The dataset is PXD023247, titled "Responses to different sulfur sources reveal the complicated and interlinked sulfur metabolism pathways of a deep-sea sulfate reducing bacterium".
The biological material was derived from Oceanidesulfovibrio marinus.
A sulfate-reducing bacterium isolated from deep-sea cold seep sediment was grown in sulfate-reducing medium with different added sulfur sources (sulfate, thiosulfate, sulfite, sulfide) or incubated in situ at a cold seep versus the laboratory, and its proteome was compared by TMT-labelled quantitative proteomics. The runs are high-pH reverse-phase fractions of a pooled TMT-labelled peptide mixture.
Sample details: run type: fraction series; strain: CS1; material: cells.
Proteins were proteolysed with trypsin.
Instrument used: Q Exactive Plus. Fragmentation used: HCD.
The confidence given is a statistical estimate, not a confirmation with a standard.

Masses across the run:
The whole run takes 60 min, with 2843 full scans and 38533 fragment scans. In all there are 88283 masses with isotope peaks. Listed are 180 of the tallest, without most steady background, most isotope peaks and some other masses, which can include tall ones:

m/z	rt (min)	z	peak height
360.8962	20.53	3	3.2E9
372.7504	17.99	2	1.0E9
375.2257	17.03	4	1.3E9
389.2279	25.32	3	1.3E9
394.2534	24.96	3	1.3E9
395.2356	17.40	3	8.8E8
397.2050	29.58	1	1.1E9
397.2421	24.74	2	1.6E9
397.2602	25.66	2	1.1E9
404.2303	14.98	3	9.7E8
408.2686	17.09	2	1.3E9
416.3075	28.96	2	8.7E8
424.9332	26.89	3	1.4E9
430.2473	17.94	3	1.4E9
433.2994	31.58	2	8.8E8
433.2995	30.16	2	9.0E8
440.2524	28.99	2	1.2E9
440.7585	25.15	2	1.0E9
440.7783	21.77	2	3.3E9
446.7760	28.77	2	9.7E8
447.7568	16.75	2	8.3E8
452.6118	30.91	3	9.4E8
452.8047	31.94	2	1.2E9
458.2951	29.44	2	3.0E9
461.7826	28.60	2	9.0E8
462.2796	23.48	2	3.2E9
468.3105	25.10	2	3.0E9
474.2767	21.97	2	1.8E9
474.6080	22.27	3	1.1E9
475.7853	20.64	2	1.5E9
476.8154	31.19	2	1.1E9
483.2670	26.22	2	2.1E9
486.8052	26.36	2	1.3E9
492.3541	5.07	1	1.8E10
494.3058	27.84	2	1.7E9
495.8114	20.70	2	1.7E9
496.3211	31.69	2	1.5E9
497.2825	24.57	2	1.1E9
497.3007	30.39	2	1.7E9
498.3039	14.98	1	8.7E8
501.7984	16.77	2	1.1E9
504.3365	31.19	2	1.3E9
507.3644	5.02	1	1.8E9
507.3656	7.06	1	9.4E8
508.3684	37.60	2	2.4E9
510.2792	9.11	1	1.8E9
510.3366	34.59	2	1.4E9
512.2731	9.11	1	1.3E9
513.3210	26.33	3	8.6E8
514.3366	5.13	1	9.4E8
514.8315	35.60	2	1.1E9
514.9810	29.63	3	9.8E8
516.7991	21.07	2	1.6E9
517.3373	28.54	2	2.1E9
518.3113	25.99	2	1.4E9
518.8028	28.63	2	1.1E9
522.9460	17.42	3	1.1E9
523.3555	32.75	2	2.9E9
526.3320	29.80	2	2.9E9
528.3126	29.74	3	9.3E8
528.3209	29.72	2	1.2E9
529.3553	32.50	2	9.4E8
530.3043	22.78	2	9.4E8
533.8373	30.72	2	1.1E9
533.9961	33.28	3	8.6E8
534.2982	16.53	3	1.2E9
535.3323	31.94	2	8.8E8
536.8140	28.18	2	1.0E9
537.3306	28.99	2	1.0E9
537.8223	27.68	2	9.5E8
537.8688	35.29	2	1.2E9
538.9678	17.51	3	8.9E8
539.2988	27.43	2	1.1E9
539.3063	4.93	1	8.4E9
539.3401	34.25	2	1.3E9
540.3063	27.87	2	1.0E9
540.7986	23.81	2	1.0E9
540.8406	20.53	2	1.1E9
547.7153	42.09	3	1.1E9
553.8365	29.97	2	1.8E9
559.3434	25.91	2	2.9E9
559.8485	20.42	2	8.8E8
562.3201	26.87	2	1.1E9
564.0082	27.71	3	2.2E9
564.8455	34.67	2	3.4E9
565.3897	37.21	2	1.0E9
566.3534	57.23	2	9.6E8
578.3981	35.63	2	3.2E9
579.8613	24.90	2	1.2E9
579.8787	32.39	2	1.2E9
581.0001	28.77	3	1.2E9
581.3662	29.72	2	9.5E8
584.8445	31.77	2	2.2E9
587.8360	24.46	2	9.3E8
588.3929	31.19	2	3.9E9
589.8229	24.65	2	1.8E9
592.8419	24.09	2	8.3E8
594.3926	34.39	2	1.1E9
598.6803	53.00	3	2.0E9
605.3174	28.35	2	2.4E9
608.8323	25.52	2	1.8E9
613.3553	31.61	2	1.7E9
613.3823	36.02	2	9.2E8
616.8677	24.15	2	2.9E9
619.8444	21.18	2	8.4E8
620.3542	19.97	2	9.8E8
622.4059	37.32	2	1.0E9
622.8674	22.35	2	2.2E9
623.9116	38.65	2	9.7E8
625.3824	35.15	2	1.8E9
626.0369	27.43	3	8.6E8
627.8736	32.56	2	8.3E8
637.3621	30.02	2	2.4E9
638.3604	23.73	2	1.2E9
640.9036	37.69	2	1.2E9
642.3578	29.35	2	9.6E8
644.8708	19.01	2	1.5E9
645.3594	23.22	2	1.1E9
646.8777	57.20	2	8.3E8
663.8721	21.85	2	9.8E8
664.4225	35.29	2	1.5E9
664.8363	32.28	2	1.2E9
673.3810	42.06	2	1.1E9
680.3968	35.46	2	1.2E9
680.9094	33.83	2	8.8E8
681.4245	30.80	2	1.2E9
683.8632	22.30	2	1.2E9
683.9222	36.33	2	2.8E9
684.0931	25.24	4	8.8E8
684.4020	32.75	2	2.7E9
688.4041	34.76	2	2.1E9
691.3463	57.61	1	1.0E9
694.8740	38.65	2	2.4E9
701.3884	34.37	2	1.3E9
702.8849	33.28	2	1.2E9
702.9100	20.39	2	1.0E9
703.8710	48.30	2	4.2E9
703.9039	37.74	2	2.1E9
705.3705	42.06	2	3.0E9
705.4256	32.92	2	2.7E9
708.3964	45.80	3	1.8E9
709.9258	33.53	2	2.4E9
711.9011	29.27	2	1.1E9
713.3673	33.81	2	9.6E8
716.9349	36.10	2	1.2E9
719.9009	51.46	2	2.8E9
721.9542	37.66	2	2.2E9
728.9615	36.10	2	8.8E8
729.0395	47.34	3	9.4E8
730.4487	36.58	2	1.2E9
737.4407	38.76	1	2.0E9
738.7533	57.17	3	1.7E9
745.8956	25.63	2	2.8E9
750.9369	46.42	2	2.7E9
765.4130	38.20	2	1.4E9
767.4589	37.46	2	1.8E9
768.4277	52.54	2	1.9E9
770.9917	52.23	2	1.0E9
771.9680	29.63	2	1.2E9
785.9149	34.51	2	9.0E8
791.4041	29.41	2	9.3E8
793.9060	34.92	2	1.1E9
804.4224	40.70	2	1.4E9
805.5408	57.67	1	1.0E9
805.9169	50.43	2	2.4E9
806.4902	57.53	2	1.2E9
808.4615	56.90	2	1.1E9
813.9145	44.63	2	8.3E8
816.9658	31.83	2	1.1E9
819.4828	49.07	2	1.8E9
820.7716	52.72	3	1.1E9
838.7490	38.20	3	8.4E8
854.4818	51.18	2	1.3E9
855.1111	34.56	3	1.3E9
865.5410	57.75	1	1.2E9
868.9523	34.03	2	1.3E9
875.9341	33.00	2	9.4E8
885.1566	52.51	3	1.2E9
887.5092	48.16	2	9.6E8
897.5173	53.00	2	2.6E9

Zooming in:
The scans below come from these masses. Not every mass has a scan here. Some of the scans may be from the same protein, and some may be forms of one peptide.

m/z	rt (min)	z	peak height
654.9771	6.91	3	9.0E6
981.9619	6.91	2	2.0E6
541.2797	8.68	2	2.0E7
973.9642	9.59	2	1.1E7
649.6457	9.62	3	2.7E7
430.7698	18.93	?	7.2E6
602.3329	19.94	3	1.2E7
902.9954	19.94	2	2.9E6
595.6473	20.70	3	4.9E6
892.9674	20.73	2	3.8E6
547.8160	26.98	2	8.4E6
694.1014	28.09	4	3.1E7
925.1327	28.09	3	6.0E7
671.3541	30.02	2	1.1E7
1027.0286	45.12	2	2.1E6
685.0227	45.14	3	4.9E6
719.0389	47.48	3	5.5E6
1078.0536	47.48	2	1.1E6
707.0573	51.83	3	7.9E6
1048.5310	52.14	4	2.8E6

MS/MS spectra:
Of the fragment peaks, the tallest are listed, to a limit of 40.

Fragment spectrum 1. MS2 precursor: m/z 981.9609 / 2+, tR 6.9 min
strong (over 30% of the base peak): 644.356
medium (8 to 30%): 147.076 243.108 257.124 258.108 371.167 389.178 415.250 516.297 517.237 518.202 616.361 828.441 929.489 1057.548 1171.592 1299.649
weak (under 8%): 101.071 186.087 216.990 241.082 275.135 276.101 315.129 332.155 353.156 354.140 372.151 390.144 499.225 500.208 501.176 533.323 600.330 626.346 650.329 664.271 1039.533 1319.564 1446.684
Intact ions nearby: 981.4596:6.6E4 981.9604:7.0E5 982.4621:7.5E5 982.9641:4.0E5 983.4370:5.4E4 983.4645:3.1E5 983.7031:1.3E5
Peak labels:
101.071  imm Q
147.076  y1
186.087  internal-QG
243.108  internal-QN
257.124  y2-H2O
258.108  y2-NH3
275.135  y2
276.101  internal-QM[Oxidation]
315.129  y3-NH3
332.155  y3
371.167  y4-H2O
372.151  y4-NH3
389.178  y4
390.144  internal-NQM[Oxidation]
415.250  b2
500.208  y5-NH3
516.297  b3
517.237  y5
518.202  internal-QNQM[Oxidation]
616.361  a4
626.346  b4-H2O
644.356  b4
664.271  y6
828.441  b6
929.489  b7
1039.533  b8-H2O
1057.548  b8
1171.592  b9
1299.649  b10
1319.564  y12
1446.684  b11
Leading candidate: [TMT6plex]-GQTQPSTQNQM[Oxidation]QGGQQ
Conf.: 99%
Protein: Protein HflK (hflK, A0A6P1ZMT4)

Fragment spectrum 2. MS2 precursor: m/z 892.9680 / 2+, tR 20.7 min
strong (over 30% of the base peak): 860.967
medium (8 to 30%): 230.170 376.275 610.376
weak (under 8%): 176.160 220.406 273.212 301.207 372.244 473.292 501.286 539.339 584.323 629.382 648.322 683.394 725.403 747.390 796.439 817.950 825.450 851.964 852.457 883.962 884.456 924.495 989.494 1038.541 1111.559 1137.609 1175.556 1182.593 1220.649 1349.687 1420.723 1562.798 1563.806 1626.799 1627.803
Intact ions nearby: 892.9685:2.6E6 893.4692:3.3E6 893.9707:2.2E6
Peak labels:
230.170  whole tag
273.212  a1
301.207  b1
372.244  b2
376.275  y1
473.292  a3
501.286  b3
539.339  y2
584.323  b4-CH4SO
610.376  y3
648.322  b4
683.394  b5-CH4SO
725.403  y4
747.390  b5
796.439  y5
860.967  precursor-CH4SO++
883.962  precursor-H2O++
884.456  precursor-NH3++
924.495  y6
989.494  b7
1038.541  y7
1111.559  b9-CH4SO
1137.609  y8
1175.556  b9
1182.593  b10-CH4SO
1220.649  y9-CH4SO
1349.687  y10-CH4SO
1420.723  y11-CH4SO
Leading candidate: [TMT6plex]-AAEM[Oxidation]VNQADAYK[TMT6plex]
Conf.: 99%
Protein: Protein HflK (hflK, A0A6P1ZMT4)

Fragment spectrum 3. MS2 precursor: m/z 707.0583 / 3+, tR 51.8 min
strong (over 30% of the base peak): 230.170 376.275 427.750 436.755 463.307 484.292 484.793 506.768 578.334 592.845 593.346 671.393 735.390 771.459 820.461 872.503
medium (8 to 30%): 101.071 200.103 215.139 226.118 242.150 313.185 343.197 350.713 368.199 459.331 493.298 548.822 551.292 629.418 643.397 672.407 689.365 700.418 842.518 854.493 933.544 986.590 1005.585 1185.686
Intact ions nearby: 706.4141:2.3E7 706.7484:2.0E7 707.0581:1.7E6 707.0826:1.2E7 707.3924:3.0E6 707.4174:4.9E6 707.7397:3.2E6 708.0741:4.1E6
Peak labels:
230.170  whole tag
242.150  internal-AVA
368.199  y4++
376.275  y1
592.845  y9-H2O++
593.346  y9-NH3++
671.393  y4-CH4SO
735.390  y4
1185.686  y9-NH3
Leading candidate: [TMT6plex]-TDTPWSLAVAIPM[Oxidation]DK[TMT6plex]
Conf.: 60%
Other possibilities: none of these - 40%
Protein: HAMP domain-containing protein (E8L03_16170, A0ABX6NJH4), if the peptide is right
Probable co-eluting peptide: [TMT6plex]-ALTQGATLQAILEDSK[TMT6plex] [z=3] - y2 463.307, y3 578.334, b4 643.397, b5 700.418, b6 771.459, y5 820.461, b7 872.503, y6 933.544

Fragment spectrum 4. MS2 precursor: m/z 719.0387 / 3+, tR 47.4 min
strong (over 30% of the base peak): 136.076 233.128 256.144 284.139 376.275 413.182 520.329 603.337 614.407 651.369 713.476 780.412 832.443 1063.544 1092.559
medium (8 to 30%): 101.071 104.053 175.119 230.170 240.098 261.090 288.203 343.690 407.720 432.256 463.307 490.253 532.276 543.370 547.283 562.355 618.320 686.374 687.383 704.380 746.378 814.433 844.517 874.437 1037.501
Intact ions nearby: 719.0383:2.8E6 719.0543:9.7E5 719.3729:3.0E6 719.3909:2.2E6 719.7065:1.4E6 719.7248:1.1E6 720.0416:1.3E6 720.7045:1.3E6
Peak labels:
101.071  imm Q
104.053  imm M
136.076  imm Y
230.170  whole tag
256.144  internal-PW-CO
261.090  internal-EM
284.139  internal-PW
376.275  y1
413.182  internal-PWE
463.307  y2
490.253  b2
520.329  y3
532.276  y7++
603.337  b3
651.369  y4
686.374  b4-H2O
704.380  b4
780.412  y5
814.433  b5-H2O
832.443  b5
1063.544  y7
1092.559  b7
Leading candidate: [TMT6plex]-EMLTQPYPWEMGSK[TMT6plex]
Conf.: 99%
Protein: HAMP domain-containing protein (E8L03_16170, A0ABX6NJH4)

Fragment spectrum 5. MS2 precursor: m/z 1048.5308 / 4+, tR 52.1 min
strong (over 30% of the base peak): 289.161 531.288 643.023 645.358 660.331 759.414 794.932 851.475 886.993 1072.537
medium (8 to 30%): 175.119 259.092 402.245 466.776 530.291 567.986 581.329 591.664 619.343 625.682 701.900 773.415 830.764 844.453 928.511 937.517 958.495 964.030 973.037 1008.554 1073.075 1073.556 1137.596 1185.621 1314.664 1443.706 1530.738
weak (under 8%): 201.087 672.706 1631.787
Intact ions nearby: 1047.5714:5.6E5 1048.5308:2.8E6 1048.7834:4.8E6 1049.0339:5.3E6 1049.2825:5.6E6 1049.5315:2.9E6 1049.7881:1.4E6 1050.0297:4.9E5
Peak labels:
175.119  y1
201.087  internal-AE
259.092  internal-EQ[Deamidated]
289.161  y2
402.245  y3
466.776  b4++
531.288  y4
581.329  b7++
645.358  b8++
660.331  y5
701.900  b9++
759.414  b10++
773.415  y6
794.932  b11++
844.453  y7
851.475  b12++
886.993  b13++
928.511  b14-H2O++
937.517  b14++
958.495  y8
964.030  b15-H2O++
973.037  b15++
1008.554  b16++
1072.537  y9
1073.075  b17++
1137.596  b18++
1185.621  y10
1314.664  y11
1443.706  y12
1530.738  y13
1631.787  y14
Leading candidate: [TMT6plex]-K[TMT6plex]TEDSAAQIDAIATAAEQ[Deamidated]QSATSEEINNAIEEINR
Conf.: 70%
Other possibilities: [TMT6plex]-K[TMT6plex]TEDSAAQIDAIATAAEQQ[Deamidated]SATSEEINNAIEEINR - 10%; [TMT6plex]-K[TMT6plex]TEDSAAQIDAIATAAEQQSATSEEINNAIEEINR with an M+1 precursor - 5%
Protein: HAMP domain-containing protein (E8L03_16170, A0ABX6NJH4)

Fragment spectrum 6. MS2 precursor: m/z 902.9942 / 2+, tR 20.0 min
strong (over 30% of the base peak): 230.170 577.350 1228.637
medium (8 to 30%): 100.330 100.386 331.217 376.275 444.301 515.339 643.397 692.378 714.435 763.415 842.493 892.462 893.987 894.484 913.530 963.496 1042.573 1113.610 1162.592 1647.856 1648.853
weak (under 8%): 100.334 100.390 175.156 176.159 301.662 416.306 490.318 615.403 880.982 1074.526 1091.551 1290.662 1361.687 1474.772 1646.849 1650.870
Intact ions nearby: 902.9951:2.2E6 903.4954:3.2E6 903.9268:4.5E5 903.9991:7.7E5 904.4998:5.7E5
Peak labels:
230.170  whole tag
331.217  b1
376.275  y1
416.306  a2
444.301  b2
490.318  y2
515.339  b3
577.350  y3
615.403  a4
643.397  b4
692.378  y4
714.435  b5
763.415  y5
842.493  b6
892.462  y6
893.987  precursor-H2O++
894.484  precursor-NH3++
913.530  b7
963.496  y7
1042.573  b8
1074.526  y8-NH3
1091.551  y8
1113.610  b9
1162.592  y9
1228.637  b10
1361.687  y11
1474.772  y12
Leading candidate: [TMT6plex]-TLAQAQAEAN[Deamidated]SNK[TMT6plex]
Conf.: 99%
Protein: HAMP domain-containing protein (E8L03_16170, A0ABX6NJH4)

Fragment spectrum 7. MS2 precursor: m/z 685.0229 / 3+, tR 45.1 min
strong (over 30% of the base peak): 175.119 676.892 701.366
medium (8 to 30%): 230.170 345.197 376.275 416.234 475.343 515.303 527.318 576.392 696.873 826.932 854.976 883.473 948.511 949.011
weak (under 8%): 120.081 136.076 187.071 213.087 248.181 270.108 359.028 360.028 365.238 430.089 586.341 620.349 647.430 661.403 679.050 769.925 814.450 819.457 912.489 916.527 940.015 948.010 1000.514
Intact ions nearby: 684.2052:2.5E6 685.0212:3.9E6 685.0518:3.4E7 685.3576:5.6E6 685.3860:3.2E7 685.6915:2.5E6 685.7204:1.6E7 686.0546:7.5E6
Peak labels:
120.081  imm F
136.076  imm Y
187.071  b2
230.170  whole tag
376.275  y1
475.343  y2
576.392  y3
647.430  y4
916.527  y7
Leading candidate: DAENYLFNVAGPDATVK[TMT6plex]
Conf.: 90%
Protein: Protein HflK (hflK, A0A6P1ZMT4)

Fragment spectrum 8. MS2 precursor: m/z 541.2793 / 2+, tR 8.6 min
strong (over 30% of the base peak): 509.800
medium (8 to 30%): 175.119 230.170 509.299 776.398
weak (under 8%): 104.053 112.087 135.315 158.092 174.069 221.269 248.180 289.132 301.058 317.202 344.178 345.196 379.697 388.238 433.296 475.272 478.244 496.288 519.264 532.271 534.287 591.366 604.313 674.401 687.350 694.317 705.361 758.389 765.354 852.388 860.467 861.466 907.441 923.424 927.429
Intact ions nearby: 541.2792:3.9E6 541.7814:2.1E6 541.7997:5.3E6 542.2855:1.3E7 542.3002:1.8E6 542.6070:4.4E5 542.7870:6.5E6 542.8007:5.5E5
Peak labels:
104.053  imm M
112.087  imm R-NH3
158.092  y1-NH3
175.119  y1
230.170  whole tag
289.132  y2-NH3
317.202  b1
388.238  b2
475.272  b3
478.244  y4
532.271  precursor-H2O++
604.313  b4
687.350  b5-H2O
694.317  y6
705.361  b5
758.389  b6-H2O
765.354  y7
776.398  b6
907.441  b7
Leading candidate: [TMT6plex]-SASETAMR
Conf.: 99%
Protein: Protein HflK (hflK, A0A6P1ZMT4)

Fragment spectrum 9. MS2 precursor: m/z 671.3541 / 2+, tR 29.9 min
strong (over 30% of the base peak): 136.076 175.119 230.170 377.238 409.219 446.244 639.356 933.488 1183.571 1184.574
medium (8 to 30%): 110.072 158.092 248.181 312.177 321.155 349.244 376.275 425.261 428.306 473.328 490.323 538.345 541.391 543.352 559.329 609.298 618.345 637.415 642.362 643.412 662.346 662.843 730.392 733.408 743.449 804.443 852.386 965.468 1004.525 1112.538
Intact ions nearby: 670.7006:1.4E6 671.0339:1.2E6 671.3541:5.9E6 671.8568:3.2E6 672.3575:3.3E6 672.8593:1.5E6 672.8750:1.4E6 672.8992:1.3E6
Peak labels:
136.076  imm Y
158.092  y1-NH3
175.119  y1
230.170  whole tag
321.155  y2-NH3
349.244  a1
377.238  b1
409.219  y3
490.323  b2
609.298  y5
662.346  precursor-H2O++
662.843  precursor-NH3++
733.408  b4
804.443  b5
852.386  y7
933.488  b6
965.468  y8
1004.525  b7
Leading candidate: [TMT6plex]-FINEAEAYR
Conf.: 99%
Protein: Protein HflK (hflK, A0A6P1ZMT4)

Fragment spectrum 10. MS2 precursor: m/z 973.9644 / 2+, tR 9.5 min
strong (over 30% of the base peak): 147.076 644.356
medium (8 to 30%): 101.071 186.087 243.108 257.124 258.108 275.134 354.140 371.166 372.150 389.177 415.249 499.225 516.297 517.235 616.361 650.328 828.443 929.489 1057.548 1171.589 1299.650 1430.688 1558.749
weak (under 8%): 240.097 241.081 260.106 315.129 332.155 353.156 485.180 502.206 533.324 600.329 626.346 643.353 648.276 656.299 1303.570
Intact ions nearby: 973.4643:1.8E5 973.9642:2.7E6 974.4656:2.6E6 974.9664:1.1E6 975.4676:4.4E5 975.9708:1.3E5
Compared with scan 1, the neutral mass is about 15.99 Da lighter. Shared peaks include scan 1's b8, b9, b10, y1, y2, y3, y4 and y5. Shifted by that mass: that scan's b11 to 1430.688, y6 to 648.276, y12 to 1303.570.
Peak labels:
101.071  imm Q
147.076  y1
186.087  internal-QG
243.108  internal-QN
257.124  y2-H2O
258.108  y2-NH3
260.106  internal-QM
275.134  y2
315.129  y3-NH3
332.155  y3
371.166  y4-H2O
372.150  y4-NH3
389.177  y4
415.249  b2
502.206  internal-QNQM
516.297  b3
517.235  y5
616.361  a4
626.346  b4-H2O
644.356  b4
648.276  y6
656.299  internal-PSTQNQ
828.443  b6
929.489  b7
1057.548  b8
1171.589  b9
1299.650  b10
1303.570  y12
1430.688  b11
1558.749  b12
Leading candidate: [TMT6plex]-GQTQPSTQNQMQGGQQ
Conf.: 99%
Protein: Protein HflK (hflK, A0A6P1ZMT4)

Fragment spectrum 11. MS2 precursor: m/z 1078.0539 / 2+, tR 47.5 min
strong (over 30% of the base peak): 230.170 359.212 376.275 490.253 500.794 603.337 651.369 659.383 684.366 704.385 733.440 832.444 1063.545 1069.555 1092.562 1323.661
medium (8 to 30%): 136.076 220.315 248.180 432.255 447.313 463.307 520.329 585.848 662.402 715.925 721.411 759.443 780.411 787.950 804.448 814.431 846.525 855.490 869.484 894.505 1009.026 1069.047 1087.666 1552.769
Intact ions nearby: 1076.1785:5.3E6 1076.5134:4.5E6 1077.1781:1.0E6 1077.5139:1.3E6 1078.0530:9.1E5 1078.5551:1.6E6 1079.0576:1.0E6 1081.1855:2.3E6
Same neutral mass as scan 4, at another charge and at about the same time. Recurring here: that scan's b5, b7, y1, y2, y3, y4, y5 and y7.
Peak labels:
136.076  imm Y
230.170  whole tag
359.212  b1
376.275  y1
463.307  y2
490.253  b2
520.329  y3
603.337  b3
651.369  y4
704.385  b4
780.411  y5
804.448  a5
814.431  b5-H2O
832.444  b5
1063.545  y7
1069.047  precursor-H2O++
1092.562  b7
1323.661  y9
1552.769  y11
Leading candidate: [TMT6plex]-EMLTQPYPWEMGSK[TMT6plex]
Conf.: 99%
Protein: HAMP domain-containing protein (E8L03_16170, A0ABX6NJH4)

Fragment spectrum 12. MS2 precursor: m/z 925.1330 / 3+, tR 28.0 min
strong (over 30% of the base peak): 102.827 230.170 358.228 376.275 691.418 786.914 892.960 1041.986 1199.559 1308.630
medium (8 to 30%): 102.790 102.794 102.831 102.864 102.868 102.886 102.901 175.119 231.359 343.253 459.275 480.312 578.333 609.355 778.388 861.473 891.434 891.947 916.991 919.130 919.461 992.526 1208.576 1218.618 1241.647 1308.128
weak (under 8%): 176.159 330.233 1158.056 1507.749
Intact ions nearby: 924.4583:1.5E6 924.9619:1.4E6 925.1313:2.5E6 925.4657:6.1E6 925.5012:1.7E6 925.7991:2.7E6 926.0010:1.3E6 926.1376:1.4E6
Peak labels:
230.170  whole tag
330.233  a1
358.228  b1
376.275  y1
459.275  b2
578.333  y3
691.418  y4
778.388  b15++
786.914  y11++
891.434  b17++
919.130  precursor-H2O+++
919.461  precursor-NH3+++
992.526  y6
1041.986  b19++
1158.056  y21++
1199.559  b22++
1208.576  y22++
1218.618  y8
Leading candidate: [TMT6plex]-QTGGGSSGGGPEPTRPEWDISDK[TMT6plex]
Conf.: 90%
Protein: Protein HflK (hflK, A0A6P1ZMT4)

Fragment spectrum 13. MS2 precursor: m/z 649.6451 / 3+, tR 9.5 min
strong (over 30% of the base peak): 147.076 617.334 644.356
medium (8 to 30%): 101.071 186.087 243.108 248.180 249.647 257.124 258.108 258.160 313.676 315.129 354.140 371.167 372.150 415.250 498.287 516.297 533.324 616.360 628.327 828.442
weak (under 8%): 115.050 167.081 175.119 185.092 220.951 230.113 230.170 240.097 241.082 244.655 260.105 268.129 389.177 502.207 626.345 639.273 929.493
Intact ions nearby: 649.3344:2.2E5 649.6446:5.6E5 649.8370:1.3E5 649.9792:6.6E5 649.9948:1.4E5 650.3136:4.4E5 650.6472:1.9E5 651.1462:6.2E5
Same neutral mass as scan 10, in a different charge state and at about the same time. The peaks in common include scan 10's b2, b3, b4, b6, b7, y1 and y4.
Peak labels:
101.071  imm Q
115.050  internal-GG
147.076  y1
167.081  internal-PS-H2O
185.092  internal-PS
186.087  internal-QG
230.113  internal-QT
230.170  whole tag
243.108  internal-QN
257.124  y2-H2O
258.108  y2-NH3
260.105  internal-QM
315.129  y3-NH3
371.167  y4-H2O
372.150  y4-NH3
389.177  y4
415.250  b2
498.287  b3-H2O
502.207  internal-QNQM
516.297  b3
616.360  a4
626.345  b4-H2O
644.356  b4
828.442  b6
929.493  b7
Leading candidate: [TMT6plex]-GQTQPSTQNQMQGGQQ
Conf.: 90%
Protein: Protein HflK (hflK, A0A6P1ZMT4)

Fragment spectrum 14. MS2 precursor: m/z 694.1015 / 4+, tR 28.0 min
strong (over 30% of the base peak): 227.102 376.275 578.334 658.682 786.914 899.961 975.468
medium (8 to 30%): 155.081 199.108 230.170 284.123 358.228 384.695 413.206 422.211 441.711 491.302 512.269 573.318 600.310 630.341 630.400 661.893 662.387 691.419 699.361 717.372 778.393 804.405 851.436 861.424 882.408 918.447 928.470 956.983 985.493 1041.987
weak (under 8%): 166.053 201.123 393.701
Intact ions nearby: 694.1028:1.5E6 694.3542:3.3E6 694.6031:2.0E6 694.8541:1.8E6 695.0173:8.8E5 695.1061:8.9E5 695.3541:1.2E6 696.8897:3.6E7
The same neutral mass as scan 12, in a different charge state and at about the same time. Recurring here: scan 12's b1, b15++, b19++, y1, y3, y4 and y11++.
Peak labels:
155.081  internal-GP
199.108  internal-PT
201.123  internal-IS
227.102  internal-PE
230.170  whole tag
284.123  internal-GPE
358.228  b1
376.275  y1
491.302  y2
573.318  b4
578.334  y3
600.310  y13+++
630.341  b5
691.419  y4
699.361  b6-H2O
717.372  b6
778.393  b15++
786.914  y11++
804.405  b7
851.436  y12++
861.424  b8
899.961  y13++
918.447  b9
928.470  y14++
956.983  y15++
975.468  b10
985.493  y16++
1041.987  b19++
Leading candidate: [TMT6plex]-QTGGGSSGGGPEPTRPEWDISDK[TMT6plex]
Conf.: 99%
Protein: Protein HflK (hflK, A0A6P1ZMT4)

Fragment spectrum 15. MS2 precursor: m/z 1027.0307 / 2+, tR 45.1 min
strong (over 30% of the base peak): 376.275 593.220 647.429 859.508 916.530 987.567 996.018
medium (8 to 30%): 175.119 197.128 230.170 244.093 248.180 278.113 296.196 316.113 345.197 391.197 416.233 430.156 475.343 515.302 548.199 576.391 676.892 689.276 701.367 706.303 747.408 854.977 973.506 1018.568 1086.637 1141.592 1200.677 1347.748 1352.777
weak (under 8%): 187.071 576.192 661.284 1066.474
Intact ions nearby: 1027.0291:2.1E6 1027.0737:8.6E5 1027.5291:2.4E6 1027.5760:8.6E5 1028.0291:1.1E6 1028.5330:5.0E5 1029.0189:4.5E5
Same neutral mass as scan 7, at another charge and at about the same time. Shared peaks include scan 7's b2, y1, y2, y3, y4 and y7.
Peak labels:
187.071  b2
230.170  whole tag
244.093  internal-EN
278.113  internal-NY
316.113  b3
376.275  y1
391.197  internal-NYL
430.156  b4
475.343  y2
576.192  b5-NH3
576.391  y3
593.220  b5
647.429  y4
689.276  b6-NH3
706.303  b6
859.508  y6
916.530  y7
987.567  y8
1066.474  b9
1086.637  y9
1200.677  y10
1347.748  y11
Leading candidate: DAENYLFNVAGPDATVK[TMT6plex]
Conf.: 99%
Protein: Protein HflK (hflK, A0A6P1ZMT4)

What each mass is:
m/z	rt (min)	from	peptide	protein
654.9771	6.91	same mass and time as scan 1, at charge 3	[TMT6plex]-GQTQPSTQNQM[Oxidation]QGGQQ	hflK
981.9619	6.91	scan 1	[TMT6plex]-GQTQPSTQNQM[Oxidation]QGGQQ	hflK
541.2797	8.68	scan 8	[TMT6plex]-SASETAMR	hflK
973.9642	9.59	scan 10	[TMT6plex]-GQTQPSTQNQMQGGQQ	hflK
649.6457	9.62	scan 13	[TMT6plex]-GQTQPSTQNQMQGGQQ	hflK
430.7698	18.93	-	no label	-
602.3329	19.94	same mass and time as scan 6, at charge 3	[TMT6plex]-TLAQAQAEAN[Deamidated]SNK[TMT6plex]	HAMP domain-containing protein (A0ABX6NJH4)
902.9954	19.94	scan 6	[TMT6plex]-TLAQAQAEAN[Deamidated]SNK[TMT6plex]	HAMP domain-containing protein (A0ABX6NJH4)
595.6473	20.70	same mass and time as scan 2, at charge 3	[TMT6plex]-AAEM[Oxidation]VNQADAYK[TMT6plex]	hflK
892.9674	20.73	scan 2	[TMT6plex]-AAEM[Oxidation]VNQADAYK[TMT6plex]	hflK
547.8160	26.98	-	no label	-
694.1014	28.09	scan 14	[TMT6plex]-QTGGGSSGGGPEPTRPEWDISDK[TMT6plex]	hflK
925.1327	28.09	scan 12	[TMT6plex]-QTGGGSSGGGPEPTRPEWDISDK[TMT6plex]	hflK
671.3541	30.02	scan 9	[TMT6plex]-FINEAEAYR	hflK
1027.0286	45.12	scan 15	DAENYLFNVAGPDATVK[TMT6plex]	hflK
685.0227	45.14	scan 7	DAENYLFNVAGPDATVK[TMT6plex]	hflK
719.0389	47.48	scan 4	[TMT6plex]-EMLTQPYPWEMGSK[TMT6plex]	HAMP domain-containing protein (A0ABX6NJH4)
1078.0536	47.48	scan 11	[TMT6plex]-EMLTQPYPWEMGSK[TMT6plex]	HAMP domain-containing protein (A0ABX6NJH4)
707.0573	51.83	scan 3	[TMT6plex]-TDTPWSLAVAIPM[Oxidation]DK[TMT6plex] (uncertain)	HAMP domain-containing protein (A0ABX6NJH4), if the peptide is right
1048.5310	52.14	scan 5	[TMT6plex]-K[TMT6plex]TEDSAAQIDAIATAAEQ[Deamidated]QSATSEEINNAIEEINR (uncertain)	HAMP domain-containing protein (A0ABX6NJH4)

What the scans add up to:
- Scans 1, 2, 7, 8, 9, 10, 12, 13, 14 and 15: 6 peptides of Protein HflK (hflK, A0A6P1ZMT4). These scans cover residues 15-37, 149-173, 244-252, 263-274 and 349-364 of its 364 residues.
- Scans 4, 5, 6 and 11: 3 peptides of HAMP domain-containing protein (E8L03_16170, A0ABX6NJH4). These scans cover residues 45-57, 167-180 and 643-677 of its 715 residues. Scan 3 may belong here too.